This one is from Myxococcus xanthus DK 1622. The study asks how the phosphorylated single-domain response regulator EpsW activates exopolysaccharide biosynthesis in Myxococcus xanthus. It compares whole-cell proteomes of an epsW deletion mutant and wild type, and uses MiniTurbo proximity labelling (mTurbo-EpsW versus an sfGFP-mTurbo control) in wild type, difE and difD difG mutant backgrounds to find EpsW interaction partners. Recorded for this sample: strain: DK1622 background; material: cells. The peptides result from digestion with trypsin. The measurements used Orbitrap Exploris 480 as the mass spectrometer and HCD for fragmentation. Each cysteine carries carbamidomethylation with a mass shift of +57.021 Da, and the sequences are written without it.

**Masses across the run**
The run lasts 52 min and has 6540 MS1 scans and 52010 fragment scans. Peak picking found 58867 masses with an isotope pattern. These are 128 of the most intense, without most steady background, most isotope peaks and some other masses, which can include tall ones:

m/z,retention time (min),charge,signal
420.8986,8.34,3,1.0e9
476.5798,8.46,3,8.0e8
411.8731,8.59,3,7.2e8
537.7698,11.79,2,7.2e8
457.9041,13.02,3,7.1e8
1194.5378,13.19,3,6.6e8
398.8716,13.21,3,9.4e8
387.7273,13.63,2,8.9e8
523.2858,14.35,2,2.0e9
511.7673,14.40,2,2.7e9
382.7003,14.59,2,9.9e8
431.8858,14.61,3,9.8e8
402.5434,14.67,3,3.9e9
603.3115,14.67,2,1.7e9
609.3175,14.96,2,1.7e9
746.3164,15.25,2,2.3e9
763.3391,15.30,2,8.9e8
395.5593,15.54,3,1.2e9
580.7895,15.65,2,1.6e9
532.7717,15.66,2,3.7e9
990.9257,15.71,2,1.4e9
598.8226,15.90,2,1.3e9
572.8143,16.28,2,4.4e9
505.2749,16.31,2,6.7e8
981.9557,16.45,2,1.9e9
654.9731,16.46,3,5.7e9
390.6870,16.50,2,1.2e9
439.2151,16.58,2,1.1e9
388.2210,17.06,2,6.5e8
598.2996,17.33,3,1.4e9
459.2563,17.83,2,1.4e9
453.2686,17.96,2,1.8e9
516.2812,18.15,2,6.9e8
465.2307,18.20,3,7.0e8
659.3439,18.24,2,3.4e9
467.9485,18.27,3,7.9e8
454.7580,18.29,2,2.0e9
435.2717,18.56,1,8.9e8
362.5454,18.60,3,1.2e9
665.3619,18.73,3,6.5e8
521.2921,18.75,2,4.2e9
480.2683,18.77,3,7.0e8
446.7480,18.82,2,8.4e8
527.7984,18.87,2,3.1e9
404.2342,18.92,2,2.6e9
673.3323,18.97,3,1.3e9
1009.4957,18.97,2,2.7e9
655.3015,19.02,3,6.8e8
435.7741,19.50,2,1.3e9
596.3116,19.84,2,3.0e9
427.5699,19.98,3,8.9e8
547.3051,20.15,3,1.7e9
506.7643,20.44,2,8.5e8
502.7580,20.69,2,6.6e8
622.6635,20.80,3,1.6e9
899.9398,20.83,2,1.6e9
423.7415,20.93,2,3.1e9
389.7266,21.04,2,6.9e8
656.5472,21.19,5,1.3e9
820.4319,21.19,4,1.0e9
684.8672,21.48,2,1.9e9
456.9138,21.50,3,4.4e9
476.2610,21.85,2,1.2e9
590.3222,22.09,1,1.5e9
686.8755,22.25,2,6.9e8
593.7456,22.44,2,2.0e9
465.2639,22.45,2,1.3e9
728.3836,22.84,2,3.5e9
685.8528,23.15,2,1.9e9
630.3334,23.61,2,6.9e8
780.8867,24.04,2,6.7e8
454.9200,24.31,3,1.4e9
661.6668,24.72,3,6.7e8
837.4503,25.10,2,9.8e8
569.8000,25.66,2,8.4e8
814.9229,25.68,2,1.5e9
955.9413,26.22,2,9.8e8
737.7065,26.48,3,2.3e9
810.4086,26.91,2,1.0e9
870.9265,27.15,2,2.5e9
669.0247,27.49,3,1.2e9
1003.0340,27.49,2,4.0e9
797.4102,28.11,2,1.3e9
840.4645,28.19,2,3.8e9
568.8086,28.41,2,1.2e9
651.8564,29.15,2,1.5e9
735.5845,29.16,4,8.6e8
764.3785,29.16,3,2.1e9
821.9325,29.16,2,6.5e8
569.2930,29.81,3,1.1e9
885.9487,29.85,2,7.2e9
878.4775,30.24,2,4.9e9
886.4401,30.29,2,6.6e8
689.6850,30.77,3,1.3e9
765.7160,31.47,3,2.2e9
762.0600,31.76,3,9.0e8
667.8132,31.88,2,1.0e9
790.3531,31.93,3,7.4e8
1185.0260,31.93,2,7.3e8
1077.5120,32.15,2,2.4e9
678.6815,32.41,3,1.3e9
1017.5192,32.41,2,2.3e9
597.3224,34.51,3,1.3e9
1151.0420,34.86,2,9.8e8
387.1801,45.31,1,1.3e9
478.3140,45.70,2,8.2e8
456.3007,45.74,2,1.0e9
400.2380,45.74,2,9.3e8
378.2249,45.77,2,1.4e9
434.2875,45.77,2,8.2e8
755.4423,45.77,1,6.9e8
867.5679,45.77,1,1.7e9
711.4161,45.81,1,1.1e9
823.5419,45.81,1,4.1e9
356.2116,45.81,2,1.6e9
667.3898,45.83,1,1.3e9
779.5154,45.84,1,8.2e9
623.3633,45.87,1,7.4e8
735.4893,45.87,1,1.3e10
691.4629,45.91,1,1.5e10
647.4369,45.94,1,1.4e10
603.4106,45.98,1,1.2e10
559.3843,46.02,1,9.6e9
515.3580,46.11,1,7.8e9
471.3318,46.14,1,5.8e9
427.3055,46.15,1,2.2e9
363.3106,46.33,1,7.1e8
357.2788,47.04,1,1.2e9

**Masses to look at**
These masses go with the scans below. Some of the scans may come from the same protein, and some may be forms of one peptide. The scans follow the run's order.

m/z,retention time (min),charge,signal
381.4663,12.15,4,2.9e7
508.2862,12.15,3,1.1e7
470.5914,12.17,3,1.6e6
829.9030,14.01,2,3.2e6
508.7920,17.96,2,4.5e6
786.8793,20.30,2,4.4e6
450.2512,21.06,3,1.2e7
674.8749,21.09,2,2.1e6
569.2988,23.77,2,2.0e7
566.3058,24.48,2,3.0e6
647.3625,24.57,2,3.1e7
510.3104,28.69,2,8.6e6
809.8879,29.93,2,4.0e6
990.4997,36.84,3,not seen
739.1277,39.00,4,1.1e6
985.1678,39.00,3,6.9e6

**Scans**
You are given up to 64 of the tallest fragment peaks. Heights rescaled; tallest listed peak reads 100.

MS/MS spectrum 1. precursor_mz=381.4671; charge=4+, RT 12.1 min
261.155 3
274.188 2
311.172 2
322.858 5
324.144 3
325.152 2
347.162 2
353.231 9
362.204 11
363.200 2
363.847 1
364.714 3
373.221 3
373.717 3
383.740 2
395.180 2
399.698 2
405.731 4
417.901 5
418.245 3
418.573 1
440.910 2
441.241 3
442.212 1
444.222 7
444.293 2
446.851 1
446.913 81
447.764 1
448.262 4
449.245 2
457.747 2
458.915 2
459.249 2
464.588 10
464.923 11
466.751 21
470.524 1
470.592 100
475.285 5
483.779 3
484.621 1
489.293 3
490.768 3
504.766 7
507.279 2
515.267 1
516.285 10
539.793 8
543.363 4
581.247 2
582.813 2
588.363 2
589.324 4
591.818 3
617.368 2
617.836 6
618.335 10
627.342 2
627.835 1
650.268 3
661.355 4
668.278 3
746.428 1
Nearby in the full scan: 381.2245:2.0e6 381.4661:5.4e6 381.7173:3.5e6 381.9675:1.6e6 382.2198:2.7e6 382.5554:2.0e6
Annotation:
ion	m/z
y3	347.16
y4	444.22
y8^2+	483.78
y8^3+	322.86
y11^3+	417.90
y12^3+	446.91
y13^3+	470.59
b8^2+	405.73
b12^2+	617.37
y9-NH3^2+	539.79
y10-NH3^2+	589.32
y11-NH3^2+	617.84
y12-NH3^2+	661.36
b4-H2O	311.17
Suggested sequence: LASGVERPLRPGDR (0.80); something unlisted (0.20)
Probable second peptide in the scan: WHAEGSLTNK (3+), giving y2 261.16, b2 324.14, y3 362.20, b3 395.18, y4 475.29, b5 581.25, b6 668.28

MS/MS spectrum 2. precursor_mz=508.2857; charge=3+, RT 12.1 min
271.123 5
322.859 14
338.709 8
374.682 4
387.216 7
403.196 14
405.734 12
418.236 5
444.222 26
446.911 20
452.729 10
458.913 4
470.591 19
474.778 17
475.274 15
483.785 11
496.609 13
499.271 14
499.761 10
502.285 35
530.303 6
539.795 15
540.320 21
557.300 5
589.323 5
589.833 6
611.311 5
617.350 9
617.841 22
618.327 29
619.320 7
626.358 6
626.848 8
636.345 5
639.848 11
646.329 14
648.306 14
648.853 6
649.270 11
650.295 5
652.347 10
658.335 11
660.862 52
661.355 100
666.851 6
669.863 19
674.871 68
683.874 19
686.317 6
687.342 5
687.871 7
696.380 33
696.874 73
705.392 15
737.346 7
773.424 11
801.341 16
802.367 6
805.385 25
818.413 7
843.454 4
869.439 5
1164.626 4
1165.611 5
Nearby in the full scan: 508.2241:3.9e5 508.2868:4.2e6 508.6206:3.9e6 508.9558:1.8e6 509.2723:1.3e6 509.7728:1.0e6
Annotation:
ion	m/z
y4	444.22
y8^2+	483.79
y11^2+	626.36
y12^2+	669.86
y12^3+	446.91
y13^2+	705.39
y13^3+	470.59
b6	557.30
b8^2+	405.73
b10^2+	540.32
b12^2+	617.35
b13^2+	674.87
y8-H2O^2+	474.78
y8-NH3^2+	475.27
y9-NH3^2+	539.80
y10-NH3^2+	589.32
y11-NH3^2+	617.84
y12-H2O^2+	660.86
y12-NH3^2+	661.36
y13-NH3^2+	696.87
b7-NH3	696.38
p-H2O^3+	502.29
internal PLRPGD	636.35
Suggested sequence: LASGVERPLRPGDR (0.99)

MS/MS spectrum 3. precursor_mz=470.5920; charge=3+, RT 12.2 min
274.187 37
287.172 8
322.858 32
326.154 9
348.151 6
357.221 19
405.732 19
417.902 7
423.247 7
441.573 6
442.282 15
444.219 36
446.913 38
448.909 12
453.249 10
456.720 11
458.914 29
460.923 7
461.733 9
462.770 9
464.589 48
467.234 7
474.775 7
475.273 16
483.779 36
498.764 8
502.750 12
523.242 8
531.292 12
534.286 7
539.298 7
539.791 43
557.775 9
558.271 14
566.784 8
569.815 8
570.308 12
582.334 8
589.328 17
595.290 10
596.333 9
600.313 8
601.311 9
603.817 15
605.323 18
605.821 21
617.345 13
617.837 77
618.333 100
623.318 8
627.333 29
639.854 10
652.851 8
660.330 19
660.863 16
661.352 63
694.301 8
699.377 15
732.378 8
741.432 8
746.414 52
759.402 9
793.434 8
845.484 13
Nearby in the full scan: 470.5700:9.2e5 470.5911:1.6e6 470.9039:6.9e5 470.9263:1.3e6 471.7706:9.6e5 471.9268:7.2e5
Annotation: -
Suggested sequence: unidentified

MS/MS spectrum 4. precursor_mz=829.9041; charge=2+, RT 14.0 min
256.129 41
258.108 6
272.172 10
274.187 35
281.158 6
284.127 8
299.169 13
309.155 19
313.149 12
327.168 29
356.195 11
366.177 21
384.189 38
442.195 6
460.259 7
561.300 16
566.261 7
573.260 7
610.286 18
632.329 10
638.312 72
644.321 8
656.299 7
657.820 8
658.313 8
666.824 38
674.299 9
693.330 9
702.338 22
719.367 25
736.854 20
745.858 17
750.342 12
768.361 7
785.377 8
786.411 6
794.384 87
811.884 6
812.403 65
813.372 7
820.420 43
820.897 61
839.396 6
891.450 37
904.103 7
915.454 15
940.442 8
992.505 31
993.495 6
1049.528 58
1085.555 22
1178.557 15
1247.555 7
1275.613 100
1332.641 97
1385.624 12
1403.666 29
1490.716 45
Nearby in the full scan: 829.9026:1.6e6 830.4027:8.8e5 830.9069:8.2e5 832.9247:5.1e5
Annotation:
ion	m/z
y2	274.19
y5	561.30
y6	632.33
y7	719.37
y8	820.42
y9	891.45
y10	992.51
y11	1049.53
y12	1178.56
y13	1275.61
y13^2+	638.31
y14	1332.64
y14^2+	666.82
y15	1403.67
y15^2+	702.34
y16	1490.72
y16^2+	745.86
y17^2+	794.38
b3	256.13
b4	327.17
b5	384.19
b7	610.29
b9	768.36
b10	839.40
b11	940.44
b16	1385.62
y14-H2O^2+	657.82
y14-NH3^2+	658.31
y15-H2O^2+	693.33
y16-H2O^2+	736.85
y17-H2O^2+	785.38
b4-H2O	309.16
b5-H2O	366.18
b9-H2O	750.34
a5	356.20
p-H2O^2+	820.90
internal GPE	284.13
internal PSAG	313.15
Suggested sequence: APSAGPEGTATSASAEVR (0.99)

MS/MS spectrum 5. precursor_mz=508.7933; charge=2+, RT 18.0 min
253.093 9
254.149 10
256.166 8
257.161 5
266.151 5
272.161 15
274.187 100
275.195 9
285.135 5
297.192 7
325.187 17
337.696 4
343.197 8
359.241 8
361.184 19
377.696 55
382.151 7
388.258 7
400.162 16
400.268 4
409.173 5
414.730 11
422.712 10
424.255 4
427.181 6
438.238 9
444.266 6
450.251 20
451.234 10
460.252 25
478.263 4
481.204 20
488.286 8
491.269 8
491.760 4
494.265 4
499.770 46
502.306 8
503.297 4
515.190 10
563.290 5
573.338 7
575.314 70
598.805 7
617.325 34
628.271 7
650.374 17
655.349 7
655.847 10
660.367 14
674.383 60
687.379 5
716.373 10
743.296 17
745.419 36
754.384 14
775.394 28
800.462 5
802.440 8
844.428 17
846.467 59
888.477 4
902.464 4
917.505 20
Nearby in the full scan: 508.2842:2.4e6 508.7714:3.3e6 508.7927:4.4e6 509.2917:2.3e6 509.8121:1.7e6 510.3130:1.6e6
Annotation:
ion	m/z
y3	359.24
y4	488.29
y5	575.31
y6	674.38
y6^2+	337.70
y7	745.42
y8	846.47
y9	917.51
b3	272.16
b4	343.20
y8-H2O^2+	414.73
y9-H2O^2+	450.25
b3-H2O	254.15
b4-H2O	325.19
b5-H2O	424.26
Suggested sequence: VATAVSELAR (0.90)
Probable second peptide in the scan: QLDSIVGER (2+), giving y3 361.18, y4 460.25, y5 573.34, y6 660.37, y7 775.39, y8 888.48

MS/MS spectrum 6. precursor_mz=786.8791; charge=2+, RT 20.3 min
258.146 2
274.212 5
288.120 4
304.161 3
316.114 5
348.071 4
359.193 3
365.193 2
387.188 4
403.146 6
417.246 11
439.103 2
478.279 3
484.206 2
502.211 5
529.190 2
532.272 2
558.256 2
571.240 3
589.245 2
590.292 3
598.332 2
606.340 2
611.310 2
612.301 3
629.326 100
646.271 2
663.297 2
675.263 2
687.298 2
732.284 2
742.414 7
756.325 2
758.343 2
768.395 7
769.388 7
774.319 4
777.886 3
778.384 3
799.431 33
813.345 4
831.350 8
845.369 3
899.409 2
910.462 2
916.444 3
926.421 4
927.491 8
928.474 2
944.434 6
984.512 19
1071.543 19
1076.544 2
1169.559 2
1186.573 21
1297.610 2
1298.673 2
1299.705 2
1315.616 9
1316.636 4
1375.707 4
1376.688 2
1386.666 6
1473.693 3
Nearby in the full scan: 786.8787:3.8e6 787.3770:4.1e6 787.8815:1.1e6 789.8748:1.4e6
Annotation:
ion	m/z
y2	304.16
y3	417.25
y4	532.27
y5	629.33
y6	742.41
y7	799.43
y8	927.49
y9	984.51
y10	1071.54
y11	1186.57
y12	1315.62
y14	1473.69
b3	258.15
b4	387.19
b5	502.21
b6	589.25
b7	646.27
b9	831.35
b10	944.43
y5-H2O	611.31
y5-NH3	612.30
y8-NH3	910.46
y12-H2O	1297.61
b5-H2O	484.21
b6-H2O	571.24
b9-H2O	813.35
b10-H2O	926.42
a4	359.19
a10	916.44
internal SAE	288.12
internal AED	316.11
internal SAED	403.15
Suggested sequence: VSAEDSGQGIPDLER (0.99)

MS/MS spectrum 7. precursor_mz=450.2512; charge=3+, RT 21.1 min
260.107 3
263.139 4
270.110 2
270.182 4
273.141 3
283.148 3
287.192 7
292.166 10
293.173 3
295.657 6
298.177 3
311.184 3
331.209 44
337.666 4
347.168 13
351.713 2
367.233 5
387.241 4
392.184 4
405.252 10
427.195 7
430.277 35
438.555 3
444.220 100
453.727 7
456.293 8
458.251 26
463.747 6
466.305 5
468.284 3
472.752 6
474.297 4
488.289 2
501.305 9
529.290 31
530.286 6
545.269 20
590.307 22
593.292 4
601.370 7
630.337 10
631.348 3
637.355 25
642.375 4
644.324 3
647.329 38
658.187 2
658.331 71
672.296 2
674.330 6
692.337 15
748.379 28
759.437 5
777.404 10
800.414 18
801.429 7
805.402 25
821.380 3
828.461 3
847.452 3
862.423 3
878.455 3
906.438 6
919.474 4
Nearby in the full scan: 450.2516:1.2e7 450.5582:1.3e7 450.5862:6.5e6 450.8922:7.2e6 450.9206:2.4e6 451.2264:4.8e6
Annotation:
ion	m/z
y3	331.21
y4	430.28
y5	590.31
y5^2+	295.66
y6	647.33
y7	748.38
y8	847.45
y9^2+	472.75
y10^2+	529.29
b2	292.17
b3	405.25
b5	601.37
b6^2+	351.71
b7	759.44
b8	919.47
y9-H2O^2+	463.75
b3-H2O	387.24
internal PVT	298.18
Suggested sequence: YKLPVTGCVVGR (0.99)
Probable second peptide in the scan: RGPFAEFTPGDR (3+), giving b3 311.18, y3 347.17, y4 444.22, b4 458.25, y5 545.27, b6 658.33, y6 692.34, b7 805.40, y7 821.38

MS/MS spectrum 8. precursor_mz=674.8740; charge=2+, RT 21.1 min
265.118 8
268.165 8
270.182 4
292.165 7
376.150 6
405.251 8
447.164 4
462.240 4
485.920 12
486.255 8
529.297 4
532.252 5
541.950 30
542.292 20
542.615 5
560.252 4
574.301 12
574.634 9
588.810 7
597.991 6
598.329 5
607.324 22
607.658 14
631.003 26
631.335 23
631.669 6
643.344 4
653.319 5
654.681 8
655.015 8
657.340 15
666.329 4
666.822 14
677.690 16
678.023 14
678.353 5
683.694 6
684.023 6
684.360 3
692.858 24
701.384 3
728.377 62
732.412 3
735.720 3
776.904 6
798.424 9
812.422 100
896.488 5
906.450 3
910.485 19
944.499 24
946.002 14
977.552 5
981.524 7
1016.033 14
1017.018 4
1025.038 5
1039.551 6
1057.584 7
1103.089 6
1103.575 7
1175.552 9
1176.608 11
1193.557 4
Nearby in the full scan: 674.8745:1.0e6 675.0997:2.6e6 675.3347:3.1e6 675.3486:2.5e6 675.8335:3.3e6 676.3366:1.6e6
The same neutral mass as scan 7, at another charge and at about the same time. Shared peaks include scan 7's b2, b3 and y10^2+.
Annotation:
ion	m/z
y9	944.50
y10	1057.58
y10^2+	529.30
b2	292.17
b3	405.25
Suggested sequence: YKLPVTGCVVGR (0.60); something unlisted (0.40)

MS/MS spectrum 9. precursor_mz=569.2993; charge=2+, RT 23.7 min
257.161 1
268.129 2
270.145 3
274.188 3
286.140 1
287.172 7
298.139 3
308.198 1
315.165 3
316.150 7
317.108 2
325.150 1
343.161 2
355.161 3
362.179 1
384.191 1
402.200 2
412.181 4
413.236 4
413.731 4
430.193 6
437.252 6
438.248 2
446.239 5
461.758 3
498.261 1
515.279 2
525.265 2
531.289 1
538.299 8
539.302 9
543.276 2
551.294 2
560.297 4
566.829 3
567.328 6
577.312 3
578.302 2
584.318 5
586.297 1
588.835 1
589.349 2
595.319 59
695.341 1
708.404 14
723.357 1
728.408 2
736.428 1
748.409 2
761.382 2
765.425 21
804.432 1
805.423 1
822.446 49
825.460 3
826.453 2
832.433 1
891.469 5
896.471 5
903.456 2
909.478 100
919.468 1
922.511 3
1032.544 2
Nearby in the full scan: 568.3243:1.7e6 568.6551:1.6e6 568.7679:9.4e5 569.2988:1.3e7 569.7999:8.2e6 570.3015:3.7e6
Annotation:
ion	m/z
y2	274.19
y3	437.25
y4	538.30
y5	595.32
y6	708.40
y7	765.43
y8	822.45
y9	909.48
b3	316.15
b5	430.19
b6	543.28
y2-NH3	257.16
y5-H2O	577.31
y8-H2O	804.43
y8-NH3	805.42
y9-H2O	891.47
y9-H2O^2+	446.24
b3-H2O	298.14
b4-H2O	355.16
b5-H2O	412.18
b6-H2O	525.27
a5	402.20
a6	515.28
p-H2O^2+	560.30
internal LSGG	315.17
Suggested sequence: DLSGGLGTYVR (0.99)

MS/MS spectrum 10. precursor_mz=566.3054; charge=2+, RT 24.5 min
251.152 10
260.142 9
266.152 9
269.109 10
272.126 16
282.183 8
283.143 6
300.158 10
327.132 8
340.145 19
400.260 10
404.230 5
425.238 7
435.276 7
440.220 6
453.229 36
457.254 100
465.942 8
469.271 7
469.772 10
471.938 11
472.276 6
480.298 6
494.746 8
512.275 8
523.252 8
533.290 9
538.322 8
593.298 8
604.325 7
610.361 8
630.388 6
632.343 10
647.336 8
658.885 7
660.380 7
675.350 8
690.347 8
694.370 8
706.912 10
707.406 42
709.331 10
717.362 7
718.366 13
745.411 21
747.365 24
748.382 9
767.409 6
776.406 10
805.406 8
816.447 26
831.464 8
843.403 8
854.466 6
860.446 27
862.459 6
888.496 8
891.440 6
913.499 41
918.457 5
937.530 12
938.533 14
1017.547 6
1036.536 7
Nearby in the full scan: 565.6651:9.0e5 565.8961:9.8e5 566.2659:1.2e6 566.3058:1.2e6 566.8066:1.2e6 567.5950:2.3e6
Annotation:
ion	m/z
y6	630.39
y7	745.41
y8	816.45
y9	913.50
y9^2+	457.25
internal EGL	300.16
Suggested sequence: AFPADEGLALK (0.80); something unlisted (0.20)

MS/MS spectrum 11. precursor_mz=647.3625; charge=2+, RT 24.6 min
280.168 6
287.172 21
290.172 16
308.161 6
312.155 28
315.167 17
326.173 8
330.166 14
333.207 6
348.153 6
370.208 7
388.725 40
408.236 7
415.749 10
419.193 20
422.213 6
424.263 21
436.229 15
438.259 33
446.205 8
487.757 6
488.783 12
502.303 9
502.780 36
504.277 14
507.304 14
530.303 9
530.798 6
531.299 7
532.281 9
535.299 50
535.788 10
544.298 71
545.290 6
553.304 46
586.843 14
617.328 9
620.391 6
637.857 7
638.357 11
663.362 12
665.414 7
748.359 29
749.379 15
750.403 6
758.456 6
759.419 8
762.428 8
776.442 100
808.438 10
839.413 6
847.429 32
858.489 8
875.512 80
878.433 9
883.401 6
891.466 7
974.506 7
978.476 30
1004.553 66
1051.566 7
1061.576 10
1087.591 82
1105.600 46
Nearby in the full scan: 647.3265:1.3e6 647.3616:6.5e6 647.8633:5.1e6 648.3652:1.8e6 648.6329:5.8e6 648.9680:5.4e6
Annotation:
ion	m/z
y3	290.17
y7	759.42
y8	858.49
b4	436.23
b5	535.30
b7	776.44
b7^2+	388.73
b8	875.51
b8^2+	438.26
b9	1004.55
b9^2+	502.78
b10	1105.60
b10^2+	553.30
b10-H2O	1087.59
b10-H2O^2+	544.30
a4	408.24
a5	507.30
p-H2O^2+	638.36
internal VET-H2O	312.16
internal VET	330.17
internal GQHV	422.21
Suggested sequence: LGQHVLQVETLG (0.99)

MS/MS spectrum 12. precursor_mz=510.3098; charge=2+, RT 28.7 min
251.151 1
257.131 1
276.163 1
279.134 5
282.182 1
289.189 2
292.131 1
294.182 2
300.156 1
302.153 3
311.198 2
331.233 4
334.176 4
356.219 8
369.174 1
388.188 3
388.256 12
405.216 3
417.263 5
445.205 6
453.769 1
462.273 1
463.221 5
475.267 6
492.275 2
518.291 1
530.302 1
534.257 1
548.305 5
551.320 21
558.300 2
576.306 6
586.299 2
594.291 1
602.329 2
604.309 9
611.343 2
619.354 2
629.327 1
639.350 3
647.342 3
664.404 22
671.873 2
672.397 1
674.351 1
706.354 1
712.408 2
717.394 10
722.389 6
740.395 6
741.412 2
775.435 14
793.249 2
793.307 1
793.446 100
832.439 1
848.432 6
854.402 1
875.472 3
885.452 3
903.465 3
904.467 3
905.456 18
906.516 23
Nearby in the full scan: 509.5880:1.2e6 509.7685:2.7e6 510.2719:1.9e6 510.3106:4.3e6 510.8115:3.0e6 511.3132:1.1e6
Annotation:
ion	m/z
y3	331.23
y4	388.26
y5	551.32
y5^2+	276.16
y6	664.40
y7	793.45
y8^2+	453.77
b3	356.22
y7-H2O	775.44
internal LYG	334.18
internal YGLA	405.22
internal ELYG	463.22
Suggested sequence: LIELYGLAK (0.99)
Probable second peptide in the scan: LGMLEWAAK (2+), giving y3 289.19, b3 302.15, y4 475.27, y5 604.31, y6 717.39, y7 848.43, y8 905.46

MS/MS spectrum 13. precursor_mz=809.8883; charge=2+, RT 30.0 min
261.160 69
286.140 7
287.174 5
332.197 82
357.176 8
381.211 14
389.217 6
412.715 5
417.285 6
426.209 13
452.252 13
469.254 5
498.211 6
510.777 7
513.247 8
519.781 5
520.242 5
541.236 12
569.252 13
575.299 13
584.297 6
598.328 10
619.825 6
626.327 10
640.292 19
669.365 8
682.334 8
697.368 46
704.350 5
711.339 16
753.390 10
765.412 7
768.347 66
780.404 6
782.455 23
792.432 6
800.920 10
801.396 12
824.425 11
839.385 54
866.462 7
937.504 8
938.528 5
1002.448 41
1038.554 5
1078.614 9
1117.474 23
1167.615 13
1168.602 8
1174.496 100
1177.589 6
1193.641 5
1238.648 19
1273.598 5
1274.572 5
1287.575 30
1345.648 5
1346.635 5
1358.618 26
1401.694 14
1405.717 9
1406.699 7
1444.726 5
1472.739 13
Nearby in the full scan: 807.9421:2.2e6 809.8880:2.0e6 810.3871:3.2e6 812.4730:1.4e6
Annotation:
ion	m/z
y3	498.21
y4	569.25
y5	640.29
y7	768.35
y8	839.39
y9	1002.45
y10	1117.47
y11	1174.50
y12	1287.58
y13	1358.62
b2	261.16
b3	332.20
internal LGD	286.14
internal ALGD	357.18
internal FALG	389.22
Suggested sequence: LFALGDYAGAAACYR (0.99)

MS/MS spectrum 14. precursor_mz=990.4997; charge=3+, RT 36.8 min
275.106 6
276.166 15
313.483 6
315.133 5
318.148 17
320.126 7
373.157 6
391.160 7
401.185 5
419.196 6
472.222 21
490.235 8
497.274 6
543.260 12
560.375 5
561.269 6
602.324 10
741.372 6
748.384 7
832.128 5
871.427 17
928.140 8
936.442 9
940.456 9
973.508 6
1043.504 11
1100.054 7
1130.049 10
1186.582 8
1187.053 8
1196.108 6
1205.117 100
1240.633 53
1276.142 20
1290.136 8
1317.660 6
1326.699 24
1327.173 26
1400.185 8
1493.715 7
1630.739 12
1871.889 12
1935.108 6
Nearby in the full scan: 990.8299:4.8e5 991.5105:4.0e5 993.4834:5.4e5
Annotation:
ion	m/z
y6	602.32
y9	871.43
y15	1630.74
y18	1871.89
y18^2+	936.44
y20^2+	1043.50
y21^2+	1100.05
y23^2+	1205.12
y24^2+	1240.63
y25^2+	1276.14
y26^2+	1326.70
y27^2+	1400.19
b3	318.15
b4	419.20
b5	490.24
b6	561.27
y23-H2O^2+	1196.11
y26-H2O^2+	1317.66
b4-H2O	401.19
b5-H2O	472.22
b6-CH4SO	497.27
b6-H2O	543.26
internal M(+15.99)TA	320.13
Suggested sequence: AVM(+15.99)TAAPLLTIGLAHCDLSFPGDEGLAGR (0.90)

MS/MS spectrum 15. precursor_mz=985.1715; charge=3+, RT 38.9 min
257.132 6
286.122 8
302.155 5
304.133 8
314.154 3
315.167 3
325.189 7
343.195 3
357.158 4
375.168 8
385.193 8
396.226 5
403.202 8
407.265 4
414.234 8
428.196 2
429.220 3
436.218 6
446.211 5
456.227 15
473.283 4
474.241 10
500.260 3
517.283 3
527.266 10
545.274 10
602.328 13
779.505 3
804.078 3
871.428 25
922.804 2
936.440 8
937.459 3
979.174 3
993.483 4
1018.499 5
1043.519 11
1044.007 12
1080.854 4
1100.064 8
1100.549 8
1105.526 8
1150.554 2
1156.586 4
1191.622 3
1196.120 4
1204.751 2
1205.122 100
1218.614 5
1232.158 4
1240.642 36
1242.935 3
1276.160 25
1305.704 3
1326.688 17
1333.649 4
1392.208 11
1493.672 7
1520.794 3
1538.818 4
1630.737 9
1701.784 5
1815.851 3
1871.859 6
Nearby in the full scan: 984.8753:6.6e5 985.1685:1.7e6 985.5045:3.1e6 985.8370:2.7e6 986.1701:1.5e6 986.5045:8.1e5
Compared with scan 14, this peptide measures about 15.98 Da lighter. The peaks in common include that scan's y18, y18^2+, y20^2+, y21^2+, y23^2+, y24^2+, y25^2+ and y26^2+. Shifted by that mass, divided by the ion's charge: that scan's b3 to 302.16, b4 to 403.20, b5 to 474.24, b6 to 545.27, y27^2+ to 1392.21.
Annotation:
ion	m/z
y5	473.28
y6	602.33
y9	871.43
y9^2+	436.22
y10	1018.50
y11	1105.53
y12	1218.61
y13	1333.65
y14	1493.67
y15	1630.74
y16	1701.78
y18	1871.86
y18^2+	936.44
y20^2+	1043.52
y21^2+	1100.06
y22^2+	1156.59
y23^2+	1205.12
y24^2+	1240.64
y25^2+	1276.16
y26^2+	1326.69
y27^2+	1392.21
b3	302.16
b4	403.20
b5	474.24
b6	545.27
y23-H2O^2+	1196.12
b4-H2O	385.19
b5-H2O	456.23
b6-H2O	527.27
a6	517.28
p-H2O^3+	979.17
internal MTA-H2O	286.12
internal MTA	304.13
internal MTAA	375.17
Suggested sequence: AVMTAAPLLTIGLAHCDLSFPGDEGLAGR (0.99)

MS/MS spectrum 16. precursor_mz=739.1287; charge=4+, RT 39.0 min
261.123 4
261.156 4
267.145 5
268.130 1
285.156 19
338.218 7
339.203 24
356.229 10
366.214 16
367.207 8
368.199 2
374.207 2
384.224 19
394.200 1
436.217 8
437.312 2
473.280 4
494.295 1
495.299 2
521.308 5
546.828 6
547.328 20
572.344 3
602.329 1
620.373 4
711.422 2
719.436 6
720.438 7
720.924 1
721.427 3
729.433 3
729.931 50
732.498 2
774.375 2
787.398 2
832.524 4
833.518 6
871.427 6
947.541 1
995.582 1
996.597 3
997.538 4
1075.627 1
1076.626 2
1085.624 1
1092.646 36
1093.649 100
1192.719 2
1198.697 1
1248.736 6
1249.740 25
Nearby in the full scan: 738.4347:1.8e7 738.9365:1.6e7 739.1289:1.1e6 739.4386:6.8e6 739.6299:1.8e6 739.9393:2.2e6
Same neutral mass as scan 15, in a different charge state and at about the same time. Shared peaks include scan 15's y5, y6, y9 and y9^2+.
Annotation:
ion	m/z
y5	473.28
y6	602.33
y8	774.38
y9	871.43
y9^2+	436.22
Suggested sequence: AVMTAAPLLTIGLAHCDLSFPGDEGLAGR (0.60); something unlisted (0.40)
Probable second peptide in the scan: QVGVPYIVVFLNK (2+), giving y2 261.16, b3 285.16, b4 384.22, y4 521.31, y5 620.37, y7 832.52, y9 1092.65, y11 1248.74

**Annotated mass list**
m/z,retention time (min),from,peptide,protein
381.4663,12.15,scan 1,LASGVERPLRPGDR (uncertain),"FHA domain protein (Q1D7G9), if the peptide is right"
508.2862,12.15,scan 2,LASGVERPLRPGDR,FHA domain protein (Q1D7G9)
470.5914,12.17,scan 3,unknown,-
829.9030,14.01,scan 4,APSAGPEGTATSASAEVR,Serine/threonine protein kinase (Q1D8Q6)
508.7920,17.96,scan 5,VATAVSELAR,Serine/threonine protein kinase (Q1D8Q6)
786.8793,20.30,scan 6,VSAEDSGQGIPDLER,Serine/threonine protein kinase (Q1D8Q6)
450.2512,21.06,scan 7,YKLPVTGCVVGR,FHA domain protein (Q1D7G9)
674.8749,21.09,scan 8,YKLPVTGCVVGR (uncertain),"FHA domain protein (Q1D7G9), if the peptide is right"
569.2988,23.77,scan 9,DLSGGLGTYVR,FHA domain protein (Q1D7G9)
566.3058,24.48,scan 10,AFPADEGLALK (uncertain),"Tetratricopeptide repeat protein (Q1D578), if the peptide is right"
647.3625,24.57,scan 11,LGQHVLQVETLG,FHA domain protein (Q1D7G9)
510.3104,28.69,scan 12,LIELYGLAK,Tetratricopeptide repeat protein (Q1D578)
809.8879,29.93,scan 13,LFALGDYAGAAACYR,Tetratricopeptide repeat protein (Q1D578)
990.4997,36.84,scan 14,AVM(+15.99)TAAPLLTIGLAHCDLSFPGDEGLAGR,FHA domain protein (Q1D7G9)
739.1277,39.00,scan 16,AVMTAAPLLTIGLAHCDLSFPGDEGLAGR (uncertain),"FHA domain protein (Q1D7G9), if the peptide is right"
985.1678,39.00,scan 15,AVMTAAPLLTIGLAHCDLSFPGDEGLAGR,FHA domain protein (Q1D7G9)

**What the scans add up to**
- Scans 2, 7, 9, 11, 14 and 15: 5 peptides of FHA domain protein (MXAN_3203, Q1D7G9). These scans cover residues 191-202, 307-335, 350-374 and 377-388 of its 388 residues. Scans 1, 8 and 16 may belong here too.
- Scans 4, 5 and 6: 3 peptides of Serine/threonine protein kinase (MXAN_2750, Q1D8Q6). These scans cover residues 10-27, 63-72 and 97-111 of its 154 residues.
- Scans 12 and 13: 2 peptides of Tetratricopeptide repeat protein (MXAN_4015, Q1D578). These scans cover residues 86-100 and 116-124 of its 160 residues. Scan 10 may belong here too.